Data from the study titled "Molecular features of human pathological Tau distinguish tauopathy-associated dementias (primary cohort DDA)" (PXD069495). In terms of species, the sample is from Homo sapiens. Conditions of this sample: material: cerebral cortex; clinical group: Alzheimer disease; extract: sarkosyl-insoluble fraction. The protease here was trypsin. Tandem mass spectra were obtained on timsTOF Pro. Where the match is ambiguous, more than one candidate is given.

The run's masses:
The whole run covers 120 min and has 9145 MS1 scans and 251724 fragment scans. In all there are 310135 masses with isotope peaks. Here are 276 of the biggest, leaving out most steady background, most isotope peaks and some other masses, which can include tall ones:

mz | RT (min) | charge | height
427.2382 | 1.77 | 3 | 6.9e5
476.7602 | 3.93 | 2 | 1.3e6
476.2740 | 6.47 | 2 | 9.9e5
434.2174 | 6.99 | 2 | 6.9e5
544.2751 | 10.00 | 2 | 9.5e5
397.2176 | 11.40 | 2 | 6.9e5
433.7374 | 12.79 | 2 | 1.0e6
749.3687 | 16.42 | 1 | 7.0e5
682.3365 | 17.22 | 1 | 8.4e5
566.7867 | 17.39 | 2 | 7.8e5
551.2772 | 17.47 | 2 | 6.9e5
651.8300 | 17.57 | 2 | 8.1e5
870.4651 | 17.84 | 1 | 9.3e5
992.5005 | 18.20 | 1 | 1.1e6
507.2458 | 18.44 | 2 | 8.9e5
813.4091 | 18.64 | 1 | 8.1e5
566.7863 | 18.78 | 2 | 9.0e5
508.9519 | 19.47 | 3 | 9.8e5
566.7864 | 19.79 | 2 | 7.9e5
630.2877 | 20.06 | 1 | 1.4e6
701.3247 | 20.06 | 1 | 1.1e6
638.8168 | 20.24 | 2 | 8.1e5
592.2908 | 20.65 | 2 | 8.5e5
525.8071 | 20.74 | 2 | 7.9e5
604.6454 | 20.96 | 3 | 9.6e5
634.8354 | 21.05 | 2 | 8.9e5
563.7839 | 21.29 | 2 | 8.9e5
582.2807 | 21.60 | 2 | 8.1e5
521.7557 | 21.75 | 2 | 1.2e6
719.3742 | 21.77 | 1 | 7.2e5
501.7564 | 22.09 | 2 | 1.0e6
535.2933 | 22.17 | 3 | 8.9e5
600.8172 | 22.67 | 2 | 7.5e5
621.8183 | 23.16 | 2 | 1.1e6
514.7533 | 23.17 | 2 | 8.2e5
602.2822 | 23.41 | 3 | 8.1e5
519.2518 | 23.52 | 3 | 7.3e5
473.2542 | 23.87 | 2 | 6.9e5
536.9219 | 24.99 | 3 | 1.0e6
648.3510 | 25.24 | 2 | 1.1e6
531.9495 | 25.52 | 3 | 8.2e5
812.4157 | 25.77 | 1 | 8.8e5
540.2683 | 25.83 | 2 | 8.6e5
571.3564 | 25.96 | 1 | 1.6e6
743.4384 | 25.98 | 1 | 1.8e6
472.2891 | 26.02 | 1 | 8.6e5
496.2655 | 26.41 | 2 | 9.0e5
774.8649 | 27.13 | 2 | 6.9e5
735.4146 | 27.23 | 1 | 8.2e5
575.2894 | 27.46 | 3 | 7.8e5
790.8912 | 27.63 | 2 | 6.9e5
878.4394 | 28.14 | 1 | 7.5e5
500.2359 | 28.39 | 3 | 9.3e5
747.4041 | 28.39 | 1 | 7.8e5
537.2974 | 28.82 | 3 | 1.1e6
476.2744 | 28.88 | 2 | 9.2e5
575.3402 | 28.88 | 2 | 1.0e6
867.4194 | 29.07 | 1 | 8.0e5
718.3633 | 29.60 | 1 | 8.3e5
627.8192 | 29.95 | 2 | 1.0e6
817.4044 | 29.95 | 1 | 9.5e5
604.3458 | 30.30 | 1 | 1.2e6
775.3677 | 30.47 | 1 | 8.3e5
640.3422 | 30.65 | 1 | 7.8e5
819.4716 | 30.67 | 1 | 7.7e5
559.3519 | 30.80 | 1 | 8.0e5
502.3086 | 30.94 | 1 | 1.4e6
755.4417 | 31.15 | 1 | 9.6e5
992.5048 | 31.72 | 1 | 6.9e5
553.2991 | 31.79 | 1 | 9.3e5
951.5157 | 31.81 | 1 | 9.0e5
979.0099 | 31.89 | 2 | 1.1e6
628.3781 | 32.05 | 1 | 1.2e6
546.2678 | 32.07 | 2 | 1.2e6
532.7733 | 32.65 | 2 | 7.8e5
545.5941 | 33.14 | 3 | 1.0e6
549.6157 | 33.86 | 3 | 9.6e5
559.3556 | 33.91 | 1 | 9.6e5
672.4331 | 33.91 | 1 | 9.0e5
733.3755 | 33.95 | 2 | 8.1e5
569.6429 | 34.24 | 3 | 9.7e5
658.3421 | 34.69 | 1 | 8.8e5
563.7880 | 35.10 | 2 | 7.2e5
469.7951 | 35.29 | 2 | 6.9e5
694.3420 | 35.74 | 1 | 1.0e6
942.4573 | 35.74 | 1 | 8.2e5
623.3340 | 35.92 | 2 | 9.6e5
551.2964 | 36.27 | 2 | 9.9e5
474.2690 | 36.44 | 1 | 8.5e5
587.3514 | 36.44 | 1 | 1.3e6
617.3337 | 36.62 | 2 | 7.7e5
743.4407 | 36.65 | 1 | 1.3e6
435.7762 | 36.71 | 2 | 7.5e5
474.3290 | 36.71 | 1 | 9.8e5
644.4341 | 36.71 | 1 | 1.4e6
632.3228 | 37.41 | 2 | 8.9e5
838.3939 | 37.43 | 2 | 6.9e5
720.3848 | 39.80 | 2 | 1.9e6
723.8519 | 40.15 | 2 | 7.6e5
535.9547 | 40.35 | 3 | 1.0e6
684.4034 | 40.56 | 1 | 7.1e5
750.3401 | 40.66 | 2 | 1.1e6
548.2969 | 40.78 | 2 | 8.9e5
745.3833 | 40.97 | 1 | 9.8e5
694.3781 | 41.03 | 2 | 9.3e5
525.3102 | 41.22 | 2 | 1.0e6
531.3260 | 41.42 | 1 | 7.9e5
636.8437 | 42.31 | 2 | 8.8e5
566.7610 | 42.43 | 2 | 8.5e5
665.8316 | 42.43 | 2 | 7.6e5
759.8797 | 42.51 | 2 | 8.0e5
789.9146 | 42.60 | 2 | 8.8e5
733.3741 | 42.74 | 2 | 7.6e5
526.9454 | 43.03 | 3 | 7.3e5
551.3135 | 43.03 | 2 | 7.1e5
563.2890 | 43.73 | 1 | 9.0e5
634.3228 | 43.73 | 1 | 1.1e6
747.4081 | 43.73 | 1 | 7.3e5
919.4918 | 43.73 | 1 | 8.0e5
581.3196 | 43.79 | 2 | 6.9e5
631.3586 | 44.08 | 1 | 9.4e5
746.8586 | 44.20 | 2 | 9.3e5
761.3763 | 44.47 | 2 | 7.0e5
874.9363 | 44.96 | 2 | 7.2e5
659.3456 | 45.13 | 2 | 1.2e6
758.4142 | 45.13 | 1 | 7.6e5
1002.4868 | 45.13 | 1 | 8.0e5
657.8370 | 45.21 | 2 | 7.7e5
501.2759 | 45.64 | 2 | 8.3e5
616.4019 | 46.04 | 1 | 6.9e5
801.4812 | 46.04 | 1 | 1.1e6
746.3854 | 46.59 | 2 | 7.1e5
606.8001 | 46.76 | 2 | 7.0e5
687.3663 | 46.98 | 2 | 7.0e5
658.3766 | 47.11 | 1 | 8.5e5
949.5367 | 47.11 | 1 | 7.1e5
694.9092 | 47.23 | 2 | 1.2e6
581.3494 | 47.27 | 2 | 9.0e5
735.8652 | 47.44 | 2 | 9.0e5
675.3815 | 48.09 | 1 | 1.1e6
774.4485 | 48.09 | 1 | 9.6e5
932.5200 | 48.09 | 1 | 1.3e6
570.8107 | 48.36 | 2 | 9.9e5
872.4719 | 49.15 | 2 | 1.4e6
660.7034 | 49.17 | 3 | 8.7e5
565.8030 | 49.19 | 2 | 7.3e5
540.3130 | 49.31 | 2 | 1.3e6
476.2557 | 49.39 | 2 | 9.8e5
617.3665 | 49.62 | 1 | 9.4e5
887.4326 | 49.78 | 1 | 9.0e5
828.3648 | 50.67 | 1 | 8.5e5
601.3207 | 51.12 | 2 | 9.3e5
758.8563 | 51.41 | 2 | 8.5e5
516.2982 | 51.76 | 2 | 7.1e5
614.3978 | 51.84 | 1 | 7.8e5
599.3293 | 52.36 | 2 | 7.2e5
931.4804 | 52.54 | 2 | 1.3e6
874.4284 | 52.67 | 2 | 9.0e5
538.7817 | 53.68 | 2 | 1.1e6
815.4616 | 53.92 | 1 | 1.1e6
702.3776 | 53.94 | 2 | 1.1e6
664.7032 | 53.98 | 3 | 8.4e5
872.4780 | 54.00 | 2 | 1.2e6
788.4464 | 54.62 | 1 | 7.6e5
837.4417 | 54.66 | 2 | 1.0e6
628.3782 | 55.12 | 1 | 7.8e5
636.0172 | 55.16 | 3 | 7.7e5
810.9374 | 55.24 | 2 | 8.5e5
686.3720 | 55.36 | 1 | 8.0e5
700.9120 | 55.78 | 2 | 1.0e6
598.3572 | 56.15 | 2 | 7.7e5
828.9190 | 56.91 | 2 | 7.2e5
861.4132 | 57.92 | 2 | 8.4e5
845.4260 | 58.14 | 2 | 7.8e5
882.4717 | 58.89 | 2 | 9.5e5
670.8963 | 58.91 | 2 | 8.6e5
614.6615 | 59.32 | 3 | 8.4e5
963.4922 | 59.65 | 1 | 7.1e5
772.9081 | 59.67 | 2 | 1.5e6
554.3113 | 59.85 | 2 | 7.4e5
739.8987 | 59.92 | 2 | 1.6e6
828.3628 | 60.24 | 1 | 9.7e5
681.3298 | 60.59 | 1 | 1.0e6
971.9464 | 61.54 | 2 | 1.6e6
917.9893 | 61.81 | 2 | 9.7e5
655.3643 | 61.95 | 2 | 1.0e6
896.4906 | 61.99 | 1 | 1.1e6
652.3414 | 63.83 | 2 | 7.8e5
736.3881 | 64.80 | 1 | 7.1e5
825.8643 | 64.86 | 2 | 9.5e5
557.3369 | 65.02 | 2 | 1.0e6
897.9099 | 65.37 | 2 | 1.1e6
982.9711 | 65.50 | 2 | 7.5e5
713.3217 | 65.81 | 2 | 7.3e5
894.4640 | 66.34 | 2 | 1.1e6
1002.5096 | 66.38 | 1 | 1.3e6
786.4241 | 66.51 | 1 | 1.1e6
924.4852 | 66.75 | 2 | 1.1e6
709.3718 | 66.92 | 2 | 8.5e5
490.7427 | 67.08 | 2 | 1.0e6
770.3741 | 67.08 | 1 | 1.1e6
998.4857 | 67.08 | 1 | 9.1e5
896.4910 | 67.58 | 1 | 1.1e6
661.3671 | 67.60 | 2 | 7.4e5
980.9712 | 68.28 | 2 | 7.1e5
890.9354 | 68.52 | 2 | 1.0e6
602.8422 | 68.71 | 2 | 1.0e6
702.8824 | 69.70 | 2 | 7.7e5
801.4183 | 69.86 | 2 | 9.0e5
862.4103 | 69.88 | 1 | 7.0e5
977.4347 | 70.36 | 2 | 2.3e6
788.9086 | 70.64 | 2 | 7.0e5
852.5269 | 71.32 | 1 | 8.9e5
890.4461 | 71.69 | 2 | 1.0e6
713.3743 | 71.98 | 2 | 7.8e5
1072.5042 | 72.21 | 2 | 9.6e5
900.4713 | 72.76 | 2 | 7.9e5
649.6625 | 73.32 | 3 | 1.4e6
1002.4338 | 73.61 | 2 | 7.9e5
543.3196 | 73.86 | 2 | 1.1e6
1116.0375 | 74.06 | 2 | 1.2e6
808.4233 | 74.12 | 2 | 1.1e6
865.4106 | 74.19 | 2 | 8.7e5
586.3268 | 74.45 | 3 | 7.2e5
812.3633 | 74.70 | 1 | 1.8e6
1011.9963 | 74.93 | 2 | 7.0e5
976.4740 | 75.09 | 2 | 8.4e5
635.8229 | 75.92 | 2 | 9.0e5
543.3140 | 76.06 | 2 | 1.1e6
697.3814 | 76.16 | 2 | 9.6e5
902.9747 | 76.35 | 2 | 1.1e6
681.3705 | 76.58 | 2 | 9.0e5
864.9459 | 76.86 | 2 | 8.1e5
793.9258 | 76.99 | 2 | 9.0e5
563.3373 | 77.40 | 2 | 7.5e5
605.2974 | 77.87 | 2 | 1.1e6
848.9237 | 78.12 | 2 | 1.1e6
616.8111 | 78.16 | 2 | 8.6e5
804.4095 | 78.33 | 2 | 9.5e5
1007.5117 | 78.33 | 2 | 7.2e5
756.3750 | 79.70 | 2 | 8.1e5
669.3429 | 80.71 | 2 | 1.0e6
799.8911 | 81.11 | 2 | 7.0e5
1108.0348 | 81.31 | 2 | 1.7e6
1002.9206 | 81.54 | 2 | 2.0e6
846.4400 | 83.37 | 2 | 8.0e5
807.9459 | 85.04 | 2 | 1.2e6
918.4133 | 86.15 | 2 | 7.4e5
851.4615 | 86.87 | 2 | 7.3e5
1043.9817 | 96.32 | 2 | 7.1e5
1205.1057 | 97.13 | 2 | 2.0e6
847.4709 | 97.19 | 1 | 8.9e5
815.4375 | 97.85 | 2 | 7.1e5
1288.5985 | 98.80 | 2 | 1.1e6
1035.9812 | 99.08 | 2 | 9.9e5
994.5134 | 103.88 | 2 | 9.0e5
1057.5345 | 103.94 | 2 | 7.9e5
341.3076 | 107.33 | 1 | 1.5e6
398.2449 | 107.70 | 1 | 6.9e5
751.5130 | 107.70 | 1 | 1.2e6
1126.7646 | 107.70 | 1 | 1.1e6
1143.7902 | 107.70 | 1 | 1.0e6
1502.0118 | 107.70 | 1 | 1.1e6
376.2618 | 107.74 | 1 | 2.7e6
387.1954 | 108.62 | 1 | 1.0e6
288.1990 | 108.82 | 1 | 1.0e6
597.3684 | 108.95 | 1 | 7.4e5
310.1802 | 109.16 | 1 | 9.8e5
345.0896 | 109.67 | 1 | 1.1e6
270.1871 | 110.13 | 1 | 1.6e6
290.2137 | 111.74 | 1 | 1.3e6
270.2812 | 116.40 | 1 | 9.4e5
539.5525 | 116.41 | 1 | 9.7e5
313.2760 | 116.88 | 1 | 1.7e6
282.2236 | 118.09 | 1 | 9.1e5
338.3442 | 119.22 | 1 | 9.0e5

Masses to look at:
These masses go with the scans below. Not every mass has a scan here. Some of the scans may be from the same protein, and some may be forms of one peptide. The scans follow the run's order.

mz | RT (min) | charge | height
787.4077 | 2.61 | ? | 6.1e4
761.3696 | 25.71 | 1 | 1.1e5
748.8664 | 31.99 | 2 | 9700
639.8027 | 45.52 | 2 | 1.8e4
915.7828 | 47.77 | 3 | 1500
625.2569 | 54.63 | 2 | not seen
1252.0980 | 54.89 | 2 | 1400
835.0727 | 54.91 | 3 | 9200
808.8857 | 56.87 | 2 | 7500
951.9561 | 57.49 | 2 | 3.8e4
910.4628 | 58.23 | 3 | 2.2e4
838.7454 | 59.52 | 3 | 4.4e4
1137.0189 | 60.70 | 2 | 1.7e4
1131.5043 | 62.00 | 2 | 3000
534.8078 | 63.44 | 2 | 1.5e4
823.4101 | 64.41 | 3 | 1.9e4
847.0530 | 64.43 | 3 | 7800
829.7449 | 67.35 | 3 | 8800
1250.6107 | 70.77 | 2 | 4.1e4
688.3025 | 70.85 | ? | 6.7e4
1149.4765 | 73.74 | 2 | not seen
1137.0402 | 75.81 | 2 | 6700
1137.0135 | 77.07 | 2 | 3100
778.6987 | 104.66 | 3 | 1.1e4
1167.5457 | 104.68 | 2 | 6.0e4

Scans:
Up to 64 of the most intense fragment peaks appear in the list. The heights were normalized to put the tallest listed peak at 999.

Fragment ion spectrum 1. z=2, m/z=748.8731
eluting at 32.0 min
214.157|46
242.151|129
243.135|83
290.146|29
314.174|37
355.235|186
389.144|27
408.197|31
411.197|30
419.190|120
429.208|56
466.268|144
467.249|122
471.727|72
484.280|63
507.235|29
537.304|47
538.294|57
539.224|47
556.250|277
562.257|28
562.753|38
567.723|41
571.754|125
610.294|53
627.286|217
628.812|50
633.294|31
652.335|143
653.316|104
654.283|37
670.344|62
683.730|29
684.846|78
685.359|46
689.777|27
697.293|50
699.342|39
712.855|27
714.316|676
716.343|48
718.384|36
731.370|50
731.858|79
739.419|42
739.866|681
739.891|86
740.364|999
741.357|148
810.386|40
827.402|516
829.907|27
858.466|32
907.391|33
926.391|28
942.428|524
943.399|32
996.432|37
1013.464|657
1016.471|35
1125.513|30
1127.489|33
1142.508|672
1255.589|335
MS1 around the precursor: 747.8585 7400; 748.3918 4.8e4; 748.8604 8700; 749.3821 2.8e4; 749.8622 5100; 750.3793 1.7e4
Possible peptides: {"QLLEADISAHEDR": "confident"}
Source protein: Spectrin alpha chain, non-erythrocytic 1 (SPTAN1, Q13813)
Peak identities: 214.157 = a2; 242.151 = b2; 243.135 = int. LE; 290.146 = y2; 314.174 = int. LEA; 355.235 = b3; 419.190 = y3; 466.268 = b4-H2O; 467.249 = b4-NH3; 484.280 = b4; 507.235 = y9^2; 537.304 = b5-H2O; 538.294 = b5-NH3; 539.224 = y4-NH3; 556.250 = y4; 562.753 = y10-H2O^2; 571.754 = y10^2; 627.286 = y5; 652.335 = b6-H2O; 653.316 = b6-NH3; 670.344 = b6; 684.846 = y12^2; 697.293 = y6-NH3; 714.316 = y6; 739.866 = precursor-H2O^2; 740.364 = precursor-NH3^2; 810.386 = y7-NH3; 827.402 = y7; 942.428 = y8; 996.432 = y9-NH3; 1013.464 = y9; 1142.508 = y10; 1255.589 = y11

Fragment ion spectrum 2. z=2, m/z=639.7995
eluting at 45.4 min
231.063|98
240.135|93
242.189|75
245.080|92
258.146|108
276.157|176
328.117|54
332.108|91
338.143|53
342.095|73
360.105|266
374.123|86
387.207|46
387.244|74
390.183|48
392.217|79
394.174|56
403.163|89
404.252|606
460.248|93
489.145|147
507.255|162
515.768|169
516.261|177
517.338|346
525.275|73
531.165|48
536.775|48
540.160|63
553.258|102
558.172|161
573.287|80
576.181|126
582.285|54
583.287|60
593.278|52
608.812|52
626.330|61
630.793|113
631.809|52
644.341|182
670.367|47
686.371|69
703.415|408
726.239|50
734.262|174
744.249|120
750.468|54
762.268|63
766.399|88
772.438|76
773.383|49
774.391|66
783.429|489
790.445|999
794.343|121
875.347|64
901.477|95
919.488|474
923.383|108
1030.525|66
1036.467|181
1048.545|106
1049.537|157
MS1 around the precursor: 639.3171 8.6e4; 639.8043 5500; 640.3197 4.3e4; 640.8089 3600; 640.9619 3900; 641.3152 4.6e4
Possible peptides: {"DDEESWIKEK": "confident"}
Source protein: Spectrin alpha chain, non-erythrocytic 1 (SPTAN1, Q13813)
Peak identities: 231.063 = b2; 242.189 = int. IK; 245.080 = int. DE; 258.146 = y2-H2O; 276.157 = y2; 332.108 = a3; 342.095 = b3-H2O; 360.105 = b3; 374.123 = int. DEE; 387.207 = y6-NH3^2; 403.163 = int. ESW; 404.252 = y3; 460.248 = y7^2; 489.145 = b4; 515.768 = y8-H2O^2; 516.261 = y8-NH3^2; 517.338 = y4; 558.172 = b5-H2O; 573.287 = y9-H2O^2; 576.181 = b5; 582.285 = y9^2; 630.793 = precursor-H2O^2; 703.415 = y5; 734.262 = a6; 744.249 = b6-H2O; 762.268 = b6; 772.438 = y6-H2O; 790.445 = y6; 875.347 = b7; 901.477 = y7-H2O; 919.488 = y7; 1030.525 = y8-H2O; 1048.545 = y8

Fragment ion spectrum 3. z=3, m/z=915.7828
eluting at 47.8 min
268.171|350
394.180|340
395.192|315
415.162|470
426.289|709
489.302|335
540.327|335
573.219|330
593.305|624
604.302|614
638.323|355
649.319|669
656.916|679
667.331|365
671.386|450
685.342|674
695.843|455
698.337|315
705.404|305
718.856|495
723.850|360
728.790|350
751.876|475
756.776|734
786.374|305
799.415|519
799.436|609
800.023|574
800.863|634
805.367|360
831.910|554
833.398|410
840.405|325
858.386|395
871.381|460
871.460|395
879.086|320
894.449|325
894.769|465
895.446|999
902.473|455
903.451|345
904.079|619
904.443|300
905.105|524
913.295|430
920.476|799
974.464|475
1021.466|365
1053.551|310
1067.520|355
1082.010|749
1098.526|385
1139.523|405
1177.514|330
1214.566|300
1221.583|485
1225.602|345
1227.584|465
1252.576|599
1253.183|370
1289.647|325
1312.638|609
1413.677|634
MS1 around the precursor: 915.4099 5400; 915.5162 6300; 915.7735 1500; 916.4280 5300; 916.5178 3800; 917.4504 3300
Possible peptides: {"LKDLNSQADSLM[Oxidation]TSSAFDTSQVKDK": "probable"}
Source protein: Spectrin alpha chain, non-erythrocytic 1 (SPTAN1, Q13813)
Peak identities: 489.302 = y4; 593.305 = b11^2; 604.302 = y11-H2O^2; 671.386 = b6; 698.337 = y13-H2O^2; 751.876 = b14-H2O^2; 799.436 = b7; 894.449 = precursor-CH4SO^3; 902.473 = y8-H2O; 903.451 = y8-NH3; 904.443 = b17-H2O^2; 920.476 = y8; 1021.466 = b19^2; 1067.520 = y9; 1225.602 = y11; 1252.576 = y23^2; 1312.638 = y12; 1413.677 = y13

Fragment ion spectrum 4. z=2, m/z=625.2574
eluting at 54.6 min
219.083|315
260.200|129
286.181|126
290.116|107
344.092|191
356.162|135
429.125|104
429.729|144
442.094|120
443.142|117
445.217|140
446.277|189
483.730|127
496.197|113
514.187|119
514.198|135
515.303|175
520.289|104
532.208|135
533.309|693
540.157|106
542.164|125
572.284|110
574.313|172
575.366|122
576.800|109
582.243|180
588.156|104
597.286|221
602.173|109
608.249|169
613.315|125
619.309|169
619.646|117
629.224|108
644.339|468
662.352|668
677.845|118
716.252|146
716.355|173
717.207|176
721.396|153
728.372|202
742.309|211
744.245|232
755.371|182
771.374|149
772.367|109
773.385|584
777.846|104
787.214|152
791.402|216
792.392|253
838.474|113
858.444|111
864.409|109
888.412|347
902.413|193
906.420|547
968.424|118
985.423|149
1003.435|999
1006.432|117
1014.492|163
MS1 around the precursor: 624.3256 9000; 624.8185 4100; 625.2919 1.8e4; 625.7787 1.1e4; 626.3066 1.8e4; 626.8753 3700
Possible peptides: {"DMD[Dehydrated]DEESWIK": "likely", "DMDDE[Dehydrated]ESWIK": "unlikely"}
Localization is not certain.
Source protein: Spectrin alpha chain, non-erythrocytic 1 (SPTAN1, Q13813), if the peptide is right
Peak identities, assuming the first: 219.083 = a2; 260.200 = y2; 344.092 = b3; 446.277 = y3; 515.303 = y4-H2O; 532.208 = int. EESW; 533.309 = y4; 588.156 = b5; 644.339 = y5-H2O; 662.352 = y5; 717.207 = b6; 773.385 = y6-H2O; 791.402 = y6; 888.412 = y7-H2O; 906.420 = y7; 985.423 = y8-H2O; 1003.435 = y8

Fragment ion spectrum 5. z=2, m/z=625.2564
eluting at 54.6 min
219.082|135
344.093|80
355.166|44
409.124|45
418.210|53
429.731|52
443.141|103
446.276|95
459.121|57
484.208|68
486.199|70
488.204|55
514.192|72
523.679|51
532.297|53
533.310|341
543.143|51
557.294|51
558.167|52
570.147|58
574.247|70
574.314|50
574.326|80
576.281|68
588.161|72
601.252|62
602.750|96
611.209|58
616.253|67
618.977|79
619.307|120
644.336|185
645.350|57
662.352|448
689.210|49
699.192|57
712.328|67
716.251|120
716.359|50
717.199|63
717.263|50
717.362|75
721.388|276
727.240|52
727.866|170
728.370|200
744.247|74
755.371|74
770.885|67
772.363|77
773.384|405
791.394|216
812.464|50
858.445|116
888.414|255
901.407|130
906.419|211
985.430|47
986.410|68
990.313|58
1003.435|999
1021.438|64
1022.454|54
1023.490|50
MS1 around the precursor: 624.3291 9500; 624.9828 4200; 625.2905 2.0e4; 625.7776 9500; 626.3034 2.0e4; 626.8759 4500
Possible peptides: {"DMD[Dehydrated]DEESWIK": "likely", "DMDD[Dehydrated]EESWIK": "unlikely", "DMDDE[Dehydrated]ESWIK": "unlikely"}
Localization is not certain.
Source protein: Spectrin alpha chain, non-erythrocytic 1 (SPTAN1, Q13813)
Peak identities, assuming the first: 219.082 = a2; 344.093 = b3; 446.276 = y3; 459.121 = b4; 533.310 = y4; 570.147 = b5-H2O; 588.161 = b5; 616.253 = precursor-H2O^2; 644.336 = y5-H2O; 662.352 = y5; 689.210 = a6; 699.192 = b6-H2O; 717.199 = b6; 773.384 = y6-H2O; 791.394 = y6; 888.414 = y7-H2O; 906.419 = y7; 985.430 = y8-H2O; 986.410 = y8-NH3; 990.313 = b8; 1003.435 = y8

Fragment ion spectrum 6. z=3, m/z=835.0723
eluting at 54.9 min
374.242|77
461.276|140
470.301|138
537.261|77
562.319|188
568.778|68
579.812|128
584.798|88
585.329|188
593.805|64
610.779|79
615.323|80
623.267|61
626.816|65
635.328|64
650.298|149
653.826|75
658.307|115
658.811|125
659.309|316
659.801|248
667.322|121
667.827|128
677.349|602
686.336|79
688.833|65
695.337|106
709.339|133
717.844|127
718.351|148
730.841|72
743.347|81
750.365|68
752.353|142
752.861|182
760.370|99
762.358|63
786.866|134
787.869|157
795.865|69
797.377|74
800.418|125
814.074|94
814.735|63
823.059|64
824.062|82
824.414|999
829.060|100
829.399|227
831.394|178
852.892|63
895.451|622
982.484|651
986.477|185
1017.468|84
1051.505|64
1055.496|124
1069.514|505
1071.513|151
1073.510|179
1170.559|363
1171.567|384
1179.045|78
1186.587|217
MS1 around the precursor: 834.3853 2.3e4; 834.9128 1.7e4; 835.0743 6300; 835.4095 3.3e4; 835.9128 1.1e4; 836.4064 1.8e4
Possible peptides: {"LKDLN[Deamidated]SQADSLM[Oxidation]TSSAFDTSQVK": "probable"}
Source protein: Spectrin alpha chain, non-erythrocytic 1 (SPTAN1, Q13813)
Peak identities: 374.242 = y3; 461.276 = y4; 470.301 = b4; 537.261 = b10^2; 562.319 = y5; 584.798 = b11-H2O^2; 585.329 = b5; 593.805 = b11^2; 650.298 = y12-H2O^2; 658.307 = b12-H2O^2; 658.811 = b12-NH3^2; 659.309 = y12^2; 667.322 = b12^2; 667.827 = b12^2 13C; 677.349 = y6; 709.339 = b13-NH3^2; 717.844 = b13^2; 718.351 = b13^2 13C; 750.365 = y14-H2O^2; 752.353 = b14-H2O^2; 752.861 = b14-H2O^2 13C; 795.865 = b15-H2O^2; 797.377 = y22^3; 800.418 = b7; 824.414 = y7; 829.060 = precursor-H2O^3; 829.399 = precursor-NH3^3; 831.394 = b16-H2O^2; 895.451 = y8; 982.484 = y9; 986.477 = b9; 1017.468 = y19^2; 1051.505 = y10-H2O; 1055.496 = b10-H2O; 1069.514 = y10; 1073.510 = b10; 1170.559 = y11; 1171.567 = y11 13C; 1179.045 = b22^2; 1186.587 = b11

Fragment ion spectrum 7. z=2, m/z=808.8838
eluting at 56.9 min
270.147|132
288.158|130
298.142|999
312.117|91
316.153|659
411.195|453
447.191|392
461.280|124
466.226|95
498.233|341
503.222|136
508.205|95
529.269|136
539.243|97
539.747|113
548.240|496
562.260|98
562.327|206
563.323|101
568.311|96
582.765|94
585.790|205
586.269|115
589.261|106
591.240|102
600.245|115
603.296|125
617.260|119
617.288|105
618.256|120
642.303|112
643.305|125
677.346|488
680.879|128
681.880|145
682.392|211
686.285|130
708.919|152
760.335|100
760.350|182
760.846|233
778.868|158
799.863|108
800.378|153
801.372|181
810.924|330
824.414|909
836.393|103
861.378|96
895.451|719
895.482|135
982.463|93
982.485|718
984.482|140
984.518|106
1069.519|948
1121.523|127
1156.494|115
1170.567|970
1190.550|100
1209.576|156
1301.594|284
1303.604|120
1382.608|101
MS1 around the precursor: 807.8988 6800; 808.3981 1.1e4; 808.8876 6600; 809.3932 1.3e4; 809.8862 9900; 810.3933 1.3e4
Compared with scan 6, this peptide measures about 886.44 Da lighter. Recurring here: that scan's y4, y5, y6, y7, y8, y9, y10 and y11.
Possible peptides: {"DSLMTSSAFDTSQVK": "confident"}
Source protein: Spectrin alpha chain, non-erythrocytic 1 (SPTAN1, Q13813)
Peak identities: 288.158 = a3; 298.142 = b3-H2O; 316.153 = b3; 447.191 = b4; 461.280 = y4; 548.240 = b5; 562.327 = y5; 585.790 = y11^2; 617.260 = b6-H2O; 642.303 = y12-H2O^2; 677.346 = y6; 799.863 = precursor-H2O^2; 800.378 = precursor-NH3^2; 824.414 = y7; 895.451 = y8; 982.485 = y9; 1069.519 = y10; 1156.494 = b11; 1170.567 = y11; 1301.594 = y12

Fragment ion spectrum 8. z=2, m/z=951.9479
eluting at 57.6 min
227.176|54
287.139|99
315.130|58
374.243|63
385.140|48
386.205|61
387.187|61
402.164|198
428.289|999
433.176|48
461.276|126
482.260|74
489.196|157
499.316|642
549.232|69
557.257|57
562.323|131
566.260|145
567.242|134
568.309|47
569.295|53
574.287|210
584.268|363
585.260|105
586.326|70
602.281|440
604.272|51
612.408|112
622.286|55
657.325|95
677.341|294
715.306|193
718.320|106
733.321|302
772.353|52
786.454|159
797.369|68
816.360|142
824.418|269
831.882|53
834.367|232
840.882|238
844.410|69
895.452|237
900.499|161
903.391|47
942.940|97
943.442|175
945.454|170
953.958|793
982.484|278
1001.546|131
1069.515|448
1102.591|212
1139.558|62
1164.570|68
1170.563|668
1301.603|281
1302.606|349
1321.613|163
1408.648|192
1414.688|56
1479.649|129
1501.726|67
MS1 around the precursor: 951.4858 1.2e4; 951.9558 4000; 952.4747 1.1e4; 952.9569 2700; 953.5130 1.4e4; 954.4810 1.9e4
Compared with scan 7, the neutral mass is about 286.13 Da heavier. The peaks in common include that scan's y5, y6, y7, y8, y9, y10, y11 and y12. Moved by the same mass: scan 7's b3 to 602.281 (b6 here), b4 to 733.321 (b7 here), b5 to 834.367 (b8 here).
Possible peptides: {"SQADSLMTSSAFDTSQVK": "confident"}
Source protein: Spectrin alpha chain, non-erythrocytic 1 (SPTAN1, Q13813)
Peak identities: 287.139 = b3; 315.130 = int. QAD; 374.243 = y3; 385.140 = b4-NH3; 387.187 = int. ADSL; 402.164 = b4; 461.276 = y4; 489.196 = b5; 562.323 = y5; 574.287 = a6; 584.268 = b6-H2O; 585.260 = b6-NH3; 602.281 = b6; 677.341 = y6; 715.306 = b7-H2O; 733.321 = b7; 816.360 = b8-H2O; 824.418 = y7; 834.367 = b8; 844.410 = y16^2; 895.452 = y8; 903.391 = b9-H2O; 942.940 = precursor-H2O^2; 943.442 = precursor-NH3^2; 982.484 = y9; 1069.515 = y10; 1170.563 = y11; 1301.603 = y12; 1302.606 = y12 13C; 1414.688 = y13; 1501.726 = y14

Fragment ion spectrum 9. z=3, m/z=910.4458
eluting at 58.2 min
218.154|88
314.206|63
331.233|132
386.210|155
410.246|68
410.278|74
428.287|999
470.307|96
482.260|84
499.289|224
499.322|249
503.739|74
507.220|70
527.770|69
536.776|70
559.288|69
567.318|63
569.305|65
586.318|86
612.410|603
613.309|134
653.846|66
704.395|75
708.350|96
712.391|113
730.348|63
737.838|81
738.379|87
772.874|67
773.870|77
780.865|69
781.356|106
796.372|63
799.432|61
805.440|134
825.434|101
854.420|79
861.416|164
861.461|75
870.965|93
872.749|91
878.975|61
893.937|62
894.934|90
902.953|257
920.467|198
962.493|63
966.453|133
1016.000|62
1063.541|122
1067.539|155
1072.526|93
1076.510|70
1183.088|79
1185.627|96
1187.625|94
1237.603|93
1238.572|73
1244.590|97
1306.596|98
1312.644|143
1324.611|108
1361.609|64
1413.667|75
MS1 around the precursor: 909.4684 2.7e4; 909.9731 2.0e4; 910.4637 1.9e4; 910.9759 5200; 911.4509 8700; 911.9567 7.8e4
Relative to scan 3, this peptide measures about 16.01 Da lighter. Shared peaks include that scan's b7, y8, y9, y12 and y13. Shifted by that mass, divided by the ion's charge: that scan's y23^2 to 1244.590.
Possible peptides: {"LKDLNSQADSLMTSSAFDTSQVKDK": "confident"}
Source protein: Spectrin alpha chain, non-erythrocytic 1 (SPTAN1, Q13813)
Peak identities: 527.770 = b10-H2O^2; 536.776 = b10^2; 567.318 = b5-NH3; 613.309 = y11^2; 704.395 = y6; 772.874 = y14^2; 796.372 = b15^2; 799.432 = b7; 805.440 = y7; 920.467 = y8; 1067.539 = y9; 1072.526 = b10; 1185.627 = b11; 1244.590 = y23^2; 1312.644 = y12; 1413.667 = y13

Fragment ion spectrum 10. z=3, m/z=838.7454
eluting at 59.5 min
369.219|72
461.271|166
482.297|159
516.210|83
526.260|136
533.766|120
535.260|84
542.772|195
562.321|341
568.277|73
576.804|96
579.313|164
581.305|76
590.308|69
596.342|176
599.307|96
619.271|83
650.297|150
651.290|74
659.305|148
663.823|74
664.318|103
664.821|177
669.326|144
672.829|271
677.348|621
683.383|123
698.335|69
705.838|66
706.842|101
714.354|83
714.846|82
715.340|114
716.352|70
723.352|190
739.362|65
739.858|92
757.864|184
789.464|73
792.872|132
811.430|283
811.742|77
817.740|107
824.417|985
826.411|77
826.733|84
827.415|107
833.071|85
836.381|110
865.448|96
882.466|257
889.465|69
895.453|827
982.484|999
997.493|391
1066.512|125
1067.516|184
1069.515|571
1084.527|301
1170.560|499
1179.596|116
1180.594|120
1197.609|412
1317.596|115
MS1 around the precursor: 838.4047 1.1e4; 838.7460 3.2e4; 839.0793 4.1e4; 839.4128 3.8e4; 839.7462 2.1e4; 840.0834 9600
Possible peptides: {"LK[Formyl]DLNSQADSLMTSSAFDTSQVK": "unlikely", "LKDLNS[Formyl]QADSLMTSSAFDTSQVK": "unlikely"}
Localization is not certain.
Source protein: Spectrin alpha chain, non-erythrocytic 1 (SPTAN1, Q13813), if the peptide is right
Peak identities, assuming the first: 461.271 = y4; 526.260 = y10-H2O^2; 535.260 = y10^2; 562.321 = y5; 663.823 = b12-H2O^2; 664.318 = b12-NH3^2; 672.829 = b12^2; 677.348 = y6; 714.354 = b13-H2O^2; 714.846 = b13-NH3^2; 723.352 = b13^2; 757.864 = b14-H2O^2; 824.417 = y7; 827.415 = b7; 833.071 = precursor-NH3^3; 895.453 = y8; 982.484 = y9; 1069.515 = y10; 1170.560 = y11

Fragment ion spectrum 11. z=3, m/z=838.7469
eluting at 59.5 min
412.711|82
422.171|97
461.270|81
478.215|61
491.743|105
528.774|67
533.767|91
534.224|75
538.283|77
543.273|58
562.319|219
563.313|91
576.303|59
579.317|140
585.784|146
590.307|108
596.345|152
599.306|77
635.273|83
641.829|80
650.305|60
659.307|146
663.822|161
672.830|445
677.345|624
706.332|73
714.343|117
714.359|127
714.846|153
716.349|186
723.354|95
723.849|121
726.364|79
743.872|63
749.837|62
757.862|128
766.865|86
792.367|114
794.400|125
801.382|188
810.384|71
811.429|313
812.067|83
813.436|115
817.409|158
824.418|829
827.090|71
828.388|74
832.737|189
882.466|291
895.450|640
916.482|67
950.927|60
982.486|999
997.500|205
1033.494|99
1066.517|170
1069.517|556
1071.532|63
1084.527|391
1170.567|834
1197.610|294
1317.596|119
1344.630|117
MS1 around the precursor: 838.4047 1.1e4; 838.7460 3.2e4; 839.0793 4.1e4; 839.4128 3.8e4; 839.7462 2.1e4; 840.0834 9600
Possible peptides: {"LKDLNSQADS[Formyl]LMTSSAFDTSQVK": "unlikely", "LKDLNS[Formyl]QADSLMTSSAFDTSQVK": "unlikely", "LK[Formyl]DLNSQADSLMTSSAFDTSQVK": "unlikely"}
Localization is not certain.
Source protein: Spectrin alpha chain, non-erythrocytic 1 (SPTAN1, Q13813), if the peptide is right
Peak identities, assuming the first: 412.711 = y7^2; 461.270 = y4; 491.743 = y9^2; 562.319 = y5; 585.784 = y11^2; 663.822 = b12-H2O^2; 672.830 = b12^2; 677.345 = y6; 714.343 = b13-H2O^2; 714.846 = b13-NH3^2; 723.354 = b13^2; 757.862 = b14-H2O^2; 766.865 = b14^2; 801.382 = b15-H2O^2; 810.384 = b15^2; 824.418 = y7; 832.737 = precursor-H2O^3; 895.450 = y8; 982.486 = y9; 1069.517 = y10; 1170.567 = y11; 1344.630 = b12

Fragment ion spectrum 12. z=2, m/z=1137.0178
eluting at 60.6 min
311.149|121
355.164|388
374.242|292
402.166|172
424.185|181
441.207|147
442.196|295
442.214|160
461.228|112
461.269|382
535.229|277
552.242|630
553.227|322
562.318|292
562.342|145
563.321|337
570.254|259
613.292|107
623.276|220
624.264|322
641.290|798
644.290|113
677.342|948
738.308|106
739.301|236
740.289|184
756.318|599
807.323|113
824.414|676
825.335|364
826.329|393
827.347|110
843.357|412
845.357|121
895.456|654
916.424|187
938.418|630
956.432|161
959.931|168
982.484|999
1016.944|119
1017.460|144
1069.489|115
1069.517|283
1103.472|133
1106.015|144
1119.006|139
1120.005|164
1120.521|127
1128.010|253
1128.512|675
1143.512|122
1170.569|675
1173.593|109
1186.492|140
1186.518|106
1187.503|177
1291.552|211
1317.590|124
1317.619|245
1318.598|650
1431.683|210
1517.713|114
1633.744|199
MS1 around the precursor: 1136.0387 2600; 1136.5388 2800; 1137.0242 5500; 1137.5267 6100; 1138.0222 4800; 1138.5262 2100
Possible peptides: {"DLNSQADS[Formyl]LMTSSAFDTSQVK": "unlikely", "DLNS[Formyl]QADSLMTSSAFDTSQVK": "unlikely", "[Formyl]-DLNSQADSLMTSSAFDTSQVK": "unlikely"}
Localization is not certain.
Source protein: Spectrin alpha chain, non-erythrocytic 1 (SPTAN1, Q13813), if the peptide is right
Peak identities, assuming the first: 374.242 = y3; 461.269 = y4; 562.318 = y5; 677.342 = y6; 824.414 = y7; 895.456 = y8; 982.484 = y9; 1069.517 = y10; 1103.472 = b10; 1128.010 = precursor-H2O^2; 1128.512 = precursor-NH3^2; 1170.569 = y11; 1186.492 = b11-H2O; 1187.503 = b11-NH3; 1291.552 = b12

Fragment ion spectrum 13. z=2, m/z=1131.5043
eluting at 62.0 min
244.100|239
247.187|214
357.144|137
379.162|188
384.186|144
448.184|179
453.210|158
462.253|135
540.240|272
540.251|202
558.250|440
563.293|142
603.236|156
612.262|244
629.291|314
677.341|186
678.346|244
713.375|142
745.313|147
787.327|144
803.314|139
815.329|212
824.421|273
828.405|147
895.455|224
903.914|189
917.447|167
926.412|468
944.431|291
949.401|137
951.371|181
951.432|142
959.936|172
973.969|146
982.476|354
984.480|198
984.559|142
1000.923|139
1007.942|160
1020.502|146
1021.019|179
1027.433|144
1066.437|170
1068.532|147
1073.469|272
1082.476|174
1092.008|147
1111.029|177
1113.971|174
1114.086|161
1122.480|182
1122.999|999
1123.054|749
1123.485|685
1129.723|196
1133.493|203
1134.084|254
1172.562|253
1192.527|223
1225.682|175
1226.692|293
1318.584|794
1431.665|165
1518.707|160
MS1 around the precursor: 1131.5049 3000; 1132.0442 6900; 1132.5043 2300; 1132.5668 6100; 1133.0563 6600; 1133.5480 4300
Possible peptides: unknown

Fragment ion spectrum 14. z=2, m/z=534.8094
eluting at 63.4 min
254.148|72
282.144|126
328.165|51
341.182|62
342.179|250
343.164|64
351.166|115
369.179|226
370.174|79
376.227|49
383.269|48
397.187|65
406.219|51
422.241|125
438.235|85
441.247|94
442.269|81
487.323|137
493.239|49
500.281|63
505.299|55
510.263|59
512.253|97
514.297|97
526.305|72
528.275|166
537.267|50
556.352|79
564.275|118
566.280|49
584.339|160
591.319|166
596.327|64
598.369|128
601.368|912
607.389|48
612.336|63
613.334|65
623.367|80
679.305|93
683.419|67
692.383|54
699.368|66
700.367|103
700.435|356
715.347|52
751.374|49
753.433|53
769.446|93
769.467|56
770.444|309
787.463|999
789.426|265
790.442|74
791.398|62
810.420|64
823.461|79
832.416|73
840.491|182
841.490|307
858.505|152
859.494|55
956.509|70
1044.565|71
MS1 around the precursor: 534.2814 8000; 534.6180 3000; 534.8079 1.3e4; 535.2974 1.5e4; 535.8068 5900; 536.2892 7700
Possible peptides: {"D[Dehydrated]LASVNNLLK": "probable"}
Source protein: Spectrin alpha chain, non-erythrocytic 1 (SPTAN1, Q13813)
Peak identities: 254.148 = a3; 282.144 = b3; 341.182 = a4; 342.179 = int. NNL; 351.166 = b4-H2O; 369.179 = b4; 441.247 = int. VNNL; 487.323 = y4; 564.275 = b6-H2O; 584.339 = y5-NH3; 601.368 = y5; 679.305 = b7-NH3; 683.419 = y6-NH3; 700.435 = y6; 769.446 = y7-H2O; 770.444 = y7-NH3; 787.463 = y7; 791.398 = b8-H2O; 840.491 = y8-H2O; 858.505 = y8

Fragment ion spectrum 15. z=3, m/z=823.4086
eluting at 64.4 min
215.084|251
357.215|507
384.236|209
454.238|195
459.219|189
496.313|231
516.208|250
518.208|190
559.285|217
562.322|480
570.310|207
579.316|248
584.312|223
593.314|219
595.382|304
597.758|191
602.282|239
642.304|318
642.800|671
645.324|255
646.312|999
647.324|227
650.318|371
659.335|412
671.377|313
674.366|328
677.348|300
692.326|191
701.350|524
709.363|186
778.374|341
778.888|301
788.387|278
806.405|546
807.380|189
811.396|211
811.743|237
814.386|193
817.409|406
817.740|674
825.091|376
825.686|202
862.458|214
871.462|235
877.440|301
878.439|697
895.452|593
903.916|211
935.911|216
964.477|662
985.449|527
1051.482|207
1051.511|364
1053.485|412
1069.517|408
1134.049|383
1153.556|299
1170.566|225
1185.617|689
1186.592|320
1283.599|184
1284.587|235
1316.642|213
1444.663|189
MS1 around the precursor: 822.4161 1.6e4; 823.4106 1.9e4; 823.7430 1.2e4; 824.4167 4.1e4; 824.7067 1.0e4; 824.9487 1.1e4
Possible peptides: no peptide assigned

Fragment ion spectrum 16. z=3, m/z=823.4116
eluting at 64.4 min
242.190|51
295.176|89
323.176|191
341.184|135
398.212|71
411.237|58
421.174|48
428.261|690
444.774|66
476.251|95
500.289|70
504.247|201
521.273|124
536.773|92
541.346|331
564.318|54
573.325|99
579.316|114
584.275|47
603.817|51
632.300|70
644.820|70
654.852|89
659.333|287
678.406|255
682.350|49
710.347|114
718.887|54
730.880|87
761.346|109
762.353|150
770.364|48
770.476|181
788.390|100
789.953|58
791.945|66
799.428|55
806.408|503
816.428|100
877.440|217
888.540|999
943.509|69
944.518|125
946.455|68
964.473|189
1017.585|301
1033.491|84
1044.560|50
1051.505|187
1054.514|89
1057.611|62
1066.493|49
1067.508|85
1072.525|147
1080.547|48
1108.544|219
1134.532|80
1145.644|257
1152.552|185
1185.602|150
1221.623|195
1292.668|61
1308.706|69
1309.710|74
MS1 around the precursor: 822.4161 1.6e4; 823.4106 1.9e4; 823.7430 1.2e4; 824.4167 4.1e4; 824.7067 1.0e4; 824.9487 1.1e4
Possible peptides: {"LKDLNSQADSLMTSSAFDT[Dehydrated]SQVK": "unlikely", "LKDLNSQADSLMTSSAFDTS[Dehydrated]QVK": "unlikely", "LKDLNSQADSLMTSSAFD[Dehydrated]TSQVK": "unlikely"}
Localization is not certain.
Source protein: Spectrin alpha chain, non-erythrocytic 1 (SPTAN1, Q13813), if the peptide is right
Peak identities, assuming the first: 242.190 = b2; 421.174 = int. SAFD; 536.773 = b10^2; 659.333 = y6; 788.390 = y7-H2O; 799.428 = b7; 806.408 = y7; 877.440 = y8; 946.455 = y9-H2O; 964.473 = y9; 1033.491 = y10-H2O; 1051.505 = y10; 1054.514 = b10-H2O; 1072.525 = b10; 1134.532 = y11-H2O; 1152.552 = y11; 1185.602 = b11

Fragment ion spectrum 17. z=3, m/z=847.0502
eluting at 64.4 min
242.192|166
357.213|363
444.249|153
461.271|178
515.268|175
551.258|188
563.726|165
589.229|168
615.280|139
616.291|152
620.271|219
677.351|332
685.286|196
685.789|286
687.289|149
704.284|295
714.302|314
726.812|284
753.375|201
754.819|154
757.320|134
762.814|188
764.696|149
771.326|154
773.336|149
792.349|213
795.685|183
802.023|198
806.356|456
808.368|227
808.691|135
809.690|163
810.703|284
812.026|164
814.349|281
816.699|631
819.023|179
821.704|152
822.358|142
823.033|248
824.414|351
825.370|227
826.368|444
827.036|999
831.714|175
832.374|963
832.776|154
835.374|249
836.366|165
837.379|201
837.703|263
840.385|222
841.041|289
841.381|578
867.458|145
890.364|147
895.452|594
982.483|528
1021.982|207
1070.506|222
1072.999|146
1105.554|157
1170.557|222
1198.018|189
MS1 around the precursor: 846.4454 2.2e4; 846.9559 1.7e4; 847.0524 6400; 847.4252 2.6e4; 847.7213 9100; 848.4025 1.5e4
Possible peptides: {"LKDLNSQADSLMTSSAFDTSQVK with an iron(III) ion in place of three protons (+52.911 Da); the site is not settled": "possible"}
Source protein: Spectrin alpha chain, non-erythrocytic 1 (SPTAN1, Q13813), if the peptide is right
Peak identities: 357.213 = b3; 444.249 = y4-NH3; 461.271 = y4; 677.351 = y6; 685.286 = b12^2; 685.789 = b12^2 13C; 824.414 = y7; 841.041 = precursor-H2O^3; 841.381 = precursor-H2O^3 13C; 895.452 = y8; 982.483 = y9; 1170.557 = y11

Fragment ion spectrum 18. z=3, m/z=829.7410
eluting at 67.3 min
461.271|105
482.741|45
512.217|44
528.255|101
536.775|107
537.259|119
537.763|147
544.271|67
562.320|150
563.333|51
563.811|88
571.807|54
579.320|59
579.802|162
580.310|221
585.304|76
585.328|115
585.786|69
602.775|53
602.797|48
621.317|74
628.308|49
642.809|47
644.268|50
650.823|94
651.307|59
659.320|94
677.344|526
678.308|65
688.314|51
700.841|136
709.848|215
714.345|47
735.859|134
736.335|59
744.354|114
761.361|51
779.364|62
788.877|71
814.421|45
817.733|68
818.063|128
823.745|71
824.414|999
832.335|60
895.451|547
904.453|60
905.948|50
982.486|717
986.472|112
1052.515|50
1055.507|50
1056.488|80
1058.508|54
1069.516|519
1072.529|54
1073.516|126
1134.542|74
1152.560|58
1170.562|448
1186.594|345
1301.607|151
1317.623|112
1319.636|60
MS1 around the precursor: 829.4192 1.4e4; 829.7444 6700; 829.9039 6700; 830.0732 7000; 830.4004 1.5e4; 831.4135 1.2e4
Relative to scan 6, this peptide measures about 15.99 Da lighter. Recurring here: that scan's y4, y5, y6, y7, y8, y9, y10 and y11. Moved by the same mass, divided by the ion's charge: scan 6's b12^2 to 659.320, b13^2 to 709.848, y12^2 to 651.307.
Possible peptides: {"LKDLN[Deamidated]SQADSLMTSSAFDTSQVK": "probable", "LKDLNSQ[Deamidated]ADSLMTSSAFDTSQVK": "unlikely"}
Localization is not certain.
Source protein: Spectrin alpha chain, non-erythrocytic 1 (SPTAN1, Q13813)
Peak identities, assuming the first: 461.271 = y4; 482.741 = y9-H2O^2; 528.255 = b10-H2O^2; 537.259 = b10^2; 537.763 = b10^2 13C; 562.320 = y5; 585.328 = b5; 585.786 = y11^2; 651.307 = y12^2; 659.320 = b12^2; 677.344 = y6; 700.841 = b13-H2O^2; 709.848 = b13^2; 744.354 = b14-H2O^2; 824.414 = y7; 895.451 = y8; 982.486 = y9; 986.472 = b9; 1055.507 = b10-H2O; 1056.488 = b10-NH3; 1069.516 = y10; 1073.516 = b10; 1152.560 = y11-H2O; 1170.562 = y11; 1186.594 = b11; 1301.607 = y12; 1317.623 = b12

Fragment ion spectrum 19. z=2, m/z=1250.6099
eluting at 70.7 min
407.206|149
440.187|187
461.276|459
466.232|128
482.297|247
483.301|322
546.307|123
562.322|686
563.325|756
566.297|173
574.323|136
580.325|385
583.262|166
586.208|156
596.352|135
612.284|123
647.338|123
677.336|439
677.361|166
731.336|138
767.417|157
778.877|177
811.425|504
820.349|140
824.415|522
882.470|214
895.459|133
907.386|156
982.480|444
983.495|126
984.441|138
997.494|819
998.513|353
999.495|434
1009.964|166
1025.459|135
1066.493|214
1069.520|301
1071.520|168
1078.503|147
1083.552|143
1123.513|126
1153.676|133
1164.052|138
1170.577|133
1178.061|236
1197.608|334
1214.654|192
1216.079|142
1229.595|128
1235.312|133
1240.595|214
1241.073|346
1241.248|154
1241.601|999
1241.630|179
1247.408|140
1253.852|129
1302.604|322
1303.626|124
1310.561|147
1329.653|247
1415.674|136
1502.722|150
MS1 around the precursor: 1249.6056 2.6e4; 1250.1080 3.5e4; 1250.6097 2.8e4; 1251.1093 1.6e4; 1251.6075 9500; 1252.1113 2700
Possible peptides: {"LKDLNSQAD[Methyl]SLMTSSAFDTSQVK": "unlikely", "LKD[Methyl]LNSQADSLMTSSAFDTSQVK": "unlikely", "LK[Methyl]DLNSQADSLMTSSAFDTSQVK": "unlikely"}
Localization is not certain.
Source protein: Spectrin alpha chain, non-erythrocytic 1 (SPTAN1, Q13813), if the peptide is right
Peak identities, assuming the first: 461.276 = y4; 562.322 = y5; 677.336 = y6; 824.415 = y7; 895.459 = y8; 982.480 = y9; 999.495 = b9; 1069.520 = y10; 1170.577 = y11; 1241.601 = precursor-H2O^2

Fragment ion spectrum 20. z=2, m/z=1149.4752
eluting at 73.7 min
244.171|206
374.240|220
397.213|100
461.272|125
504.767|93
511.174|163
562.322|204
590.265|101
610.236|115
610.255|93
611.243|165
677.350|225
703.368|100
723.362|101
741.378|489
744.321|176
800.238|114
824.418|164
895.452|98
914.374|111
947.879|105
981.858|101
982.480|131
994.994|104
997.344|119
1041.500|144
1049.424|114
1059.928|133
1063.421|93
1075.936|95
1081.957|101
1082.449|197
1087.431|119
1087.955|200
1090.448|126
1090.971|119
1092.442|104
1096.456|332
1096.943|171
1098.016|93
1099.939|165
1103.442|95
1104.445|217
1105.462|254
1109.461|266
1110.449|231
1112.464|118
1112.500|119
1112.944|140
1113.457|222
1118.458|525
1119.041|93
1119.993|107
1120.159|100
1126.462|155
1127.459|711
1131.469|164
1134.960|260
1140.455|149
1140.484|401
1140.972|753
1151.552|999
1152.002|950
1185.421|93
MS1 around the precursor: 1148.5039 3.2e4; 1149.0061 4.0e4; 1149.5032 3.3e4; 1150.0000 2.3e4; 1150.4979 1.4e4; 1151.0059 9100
Possible peptides: {"DLNSQADSLMTSSAFDTSQVK with an iron(III) ion in place of three protons (+52.911 Da) (unlocalised)": "possible"}
Source protein: Spectrin alpha chain, non-erythrocytic 1 (SPTAN1, Q13813), if the peptide is right
Peak identities: 374.240 = y3; 461.272 = y4; 562.322 = y5; 677.350 = y6; 824.418 = y7; 895.452 = y8; 982.480 = y9; 997.344 = b9; 1140.455 = precursor-H2O^2; 1140.972 = precursor-NH3^2

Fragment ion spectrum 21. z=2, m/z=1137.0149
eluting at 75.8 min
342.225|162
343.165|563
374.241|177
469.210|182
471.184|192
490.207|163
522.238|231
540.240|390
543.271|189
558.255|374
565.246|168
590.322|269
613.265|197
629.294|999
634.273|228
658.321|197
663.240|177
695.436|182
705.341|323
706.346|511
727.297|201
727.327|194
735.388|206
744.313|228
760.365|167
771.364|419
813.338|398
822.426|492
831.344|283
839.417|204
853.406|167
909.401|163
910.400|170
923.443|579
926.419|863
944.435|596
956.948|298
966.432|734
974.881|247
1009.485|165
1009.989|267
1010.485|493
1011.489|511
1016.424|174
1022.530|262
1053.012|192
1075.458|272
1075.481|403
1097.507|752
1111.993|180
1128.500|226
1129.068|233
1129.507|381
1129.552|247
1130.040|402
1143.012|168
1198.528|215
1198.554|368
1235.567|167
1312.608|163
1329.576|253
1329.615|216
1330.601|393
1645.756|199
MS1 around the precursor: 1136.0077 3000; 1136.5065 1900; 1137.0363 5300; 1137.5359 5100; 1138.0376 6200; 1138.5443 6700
Possible peptides: {"DLNSQADSLMTSSAFDTS[Formyl]QVK": "likely", "DLNSQADSLMTSSAFDT[Formyl]SQVK": "unlikely"}
Localization is not certain.
Source protein: Spectrin alpha chain, non-erythrocytic 1 (SPTAN1, Q13813)
Peak identities, assuming the first: 343.165 = b3; 374.241 = y3; 540.240 = b5-H2O; 558.255 = b5; 590.322 = y5; 629.294 = b6; 705.341 = y6; 727.297 = b7-NH3; 744.313 = b7; 813.338 = b8-H2O; 831.344 = b8; 923.443 = y8; 926.419 = b9-H2O; 944.435 = b9; 956.948 = y18-H2O^2; 1010.485 = y9; 1011.489 = y9 13C; 1075.481 = b10; 1097.507 = y10; 1128.500 = precursor-NH3^2; 1198.554 = y11; 1329.615 = y12

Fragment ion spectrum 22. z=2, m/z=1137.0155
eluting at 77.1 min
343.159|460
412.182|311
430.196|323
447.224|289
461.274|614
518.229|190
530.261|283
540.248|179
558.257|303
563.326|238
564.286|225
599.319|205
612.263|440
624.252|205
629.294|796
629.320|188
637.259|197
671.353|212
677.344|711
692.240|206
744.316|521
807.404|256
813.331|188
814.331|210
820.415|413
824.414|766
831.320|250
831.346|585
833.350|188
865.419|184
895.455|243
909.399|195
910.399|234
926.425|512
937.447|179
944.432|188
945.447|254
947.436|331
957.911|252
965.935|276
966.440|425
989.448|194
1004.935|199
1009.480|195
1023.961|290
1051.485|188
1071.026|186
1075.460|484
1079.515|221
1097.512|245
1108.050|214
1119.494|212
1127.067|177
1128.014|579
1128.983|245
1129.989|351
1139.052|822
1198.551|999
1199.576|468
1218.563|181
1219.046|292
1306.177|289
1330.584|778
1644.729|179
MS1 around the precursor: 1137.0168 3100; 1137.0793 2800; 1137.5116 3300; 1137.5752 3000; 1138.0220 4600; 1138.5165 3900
Possible peptides: {"DLNSQADSLMTS[Formyl]SAFDTSQVK": "possible", "DLNSQADSLMTSS[Formyl]AFDTSQVK": "possible"}
Localization is not certain.
Source protein: Spectrin alpha chain, non-erythrocytic 1 (SPTAN1, Q13813)
Peak identities, assuming the first: 343.159 = b3; 412.182 = b4-H2O; 430.196 = b4; 461.274 = y4; 530.261 = a5; 540.248 = b5-H2O; 558.257 = b5; 612.263 = b6-NH3; 629.294 = b6; 677.344 = y6; 744.316 = b7; 807.404 = y7-NH3; 813.331 = b8-H2O; 814.331 = b8-NH3; 824.414 = y7; 831.346 = b8; 895.455 = y8; 926.425 = b9-H2O; 944.432 = b9; 965.935 = y18^2; 966.440 = y18^2 13C; 1075.460 = b10; 1079.515 = y20^2; 1097.512 = y10; 1128.014 = precursor-H2O^2; 1198.551 = y11; 1644.729 = y15

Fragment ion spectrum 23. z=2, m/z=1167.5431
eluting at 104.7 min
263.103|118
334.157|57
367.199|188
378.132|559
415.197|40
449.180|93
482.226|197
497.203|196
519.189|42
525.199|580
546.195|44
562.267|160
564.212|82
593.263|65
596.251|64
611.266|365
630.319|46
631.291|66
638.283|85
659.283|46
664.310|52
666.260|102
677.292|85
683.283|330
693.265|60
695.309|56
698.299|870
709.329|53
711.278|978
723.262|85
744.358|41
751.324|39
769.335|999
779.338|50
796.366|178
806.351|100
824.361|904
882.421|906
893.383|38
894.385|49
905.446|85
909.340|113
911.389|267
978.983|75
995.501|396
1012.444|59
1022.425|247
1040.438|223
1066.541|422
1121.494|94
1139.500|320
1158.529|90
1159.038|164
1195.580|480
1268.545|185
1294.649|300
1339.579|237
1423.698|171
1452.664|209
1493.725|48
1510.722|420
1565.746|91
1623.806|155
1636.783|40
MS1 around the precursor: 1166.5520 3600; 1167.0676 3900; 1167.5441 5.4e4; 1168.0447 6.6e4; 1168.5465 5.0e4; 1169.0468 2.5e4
Possible peptides: {"DFDFWLSEVEALLASEDYGK": "confident"}
Source protein: Spectrin alpha chain, non-erythrocytic 1 (SPTAN1, Q13813)
Peak identities: 263.103 = b2; 334.157 = int. FW; 367.199 = y3; 378.132 = b3; 449.180 = int. DFW; 482.226 = y4; 497.203 = a4; 525.199 = b4; 562.267 = int. DFWL; 593.263 = y5-H2O; 596.251 = int. FDFW; 611.266 = y5; 683.283 = a5; 693.265 = b5-H2O; 698.299 = y6; 711.278 = b5; 751.324 = y7-H2O; 769.335 = y7; 796.366 = a6; 806.351 = b6-H2O; 824.361 = b6; 882.421 = y8; 893.383 = b7-H2O; 905.446 = y16^2; 911.389 = b7; 978.983 = y17^2; 995.501 = y9; 1012.444 = a8; 1022.425 = b8-H2O; 1040.438 = b8; 1066.541 = y10; 1121.494 = b9-H2O; 1139.500 = b9; 1158.529 = precursor-H2O^2; 1159.038 = precursor-NH3^2; 1195.580 = y11; 1268.545 = b10; 1294.649 = y12; 1339.579 = b11; 1423.698 = y13; 1452.664 = b12; 1510.722 = y14; 1565.746 = b13; 1623.806 = y15; 1636.783 = b14

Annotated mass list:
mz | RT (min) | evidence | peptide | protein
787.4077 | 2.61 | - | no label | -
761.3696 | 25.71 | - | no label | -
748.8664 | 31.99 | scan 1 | QLLEADISAHEDR | SPTAN1
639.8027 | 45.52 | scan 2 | DDEESWIKEK | SPTAN1
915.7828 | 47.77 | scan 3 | LKDLNSQADSLM[Oxidation]TSSAFDTSQVKDK | SPTAN1
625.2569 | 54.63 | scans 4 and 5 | DMD[Dehydrated]DEESWIK (site uncertain) | SPTAN1
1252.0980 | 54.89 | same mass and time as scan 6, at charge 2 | LKDLN[Deamidated]SQADSLM[Oxidation]TSSAFDTSQVK | SPTAN1
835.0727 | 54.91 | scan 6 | LKDLN[Deamidated]SQADSLM[Oxidation]TSSAFDTSQVK | SPTAN1
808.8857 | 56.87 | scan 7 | DSLMTSSAFDTSQVK | SPTAN1
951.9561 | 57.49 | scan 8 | SQADSLMTSSAFDTSQVK | SPTAN1
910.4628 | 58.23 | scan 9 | LKDLNSQADSLMTSSAFDTSQVKDK | SPTAN1
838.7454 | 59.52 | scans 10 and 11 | LK[Formyl]DLNSQADSLMTSSAFDTSQVK (only a guess) | SPTAN1, if the peptide is right
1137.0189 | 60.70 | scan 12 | DLNSQADS[Formyl]LMTSSAFDTSQVK (only a guess) | SPTAN1, if the peptide is right
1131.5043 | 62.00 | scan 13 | no label | -
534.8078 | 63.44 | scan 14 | D[Dehydrated]LASVNNLLK | SPTAN1
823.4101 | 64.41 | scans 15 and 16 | LKDLNSQADSLMTSSAFDT[Dehydrated]SQVK (only a guess) | SPTAN1, if the peptide is right
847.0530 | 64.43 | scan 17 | LKDLNSQADSLMTSSAFDTSQVK with an iron(III) ion in place of three protons (+52.911 Da) (unlocalised) (only a guess) | SPTAN1, if the peptide is right
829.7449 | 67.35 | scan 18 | LKDLN[Deamidated]SQADSLMTSSAFDTSQVK (site uncertain) | SPTAN1
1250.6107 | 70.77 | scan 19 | LKDLNSQAD[Methyl]SLMTSSAFDTSQVK (only a guess) | SPTAN1, if the peptide is right
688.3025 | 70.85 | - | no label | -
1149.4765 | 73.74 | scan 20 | DLNSQADSLMTSSAFDTSQVK with an iron(III) ion in place of three protons (+52.911 Da) (unlocalised) (only a guess) | SPTAN1, if the peptide is right
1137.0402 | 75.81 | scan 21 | DLNSQADSLMTSSAFDTS[Formyl]QVK (site uncertain) | SPTAN1
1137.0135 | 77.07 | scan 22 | DLNSQADSLMTS[Formyl]SAFDTSQVK (site uncertain) | SPTAN1
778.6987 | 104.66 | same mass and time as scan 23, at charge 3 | DFDFWLSEVEALLASEDYGK | SPTAN1
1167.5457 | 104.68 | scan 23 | DFDFWLSEVEALLASEDYGK | SPTAN1

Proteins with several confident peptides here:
- Scans 1, 2, 3, 5, 6, 7, 8, 9, 14, 18, 21, 22 and 23: 10 peptides of Spectrin alpha chain, non-erythrocytic 1 (SPTAN1, Q13813). These scans cover residues 1669-1698, 1701-1738 and 1772-1783 of its 2472 residues. Scans 4, 10, 11, 12, 16, 17, 19 and 20 may belong here too.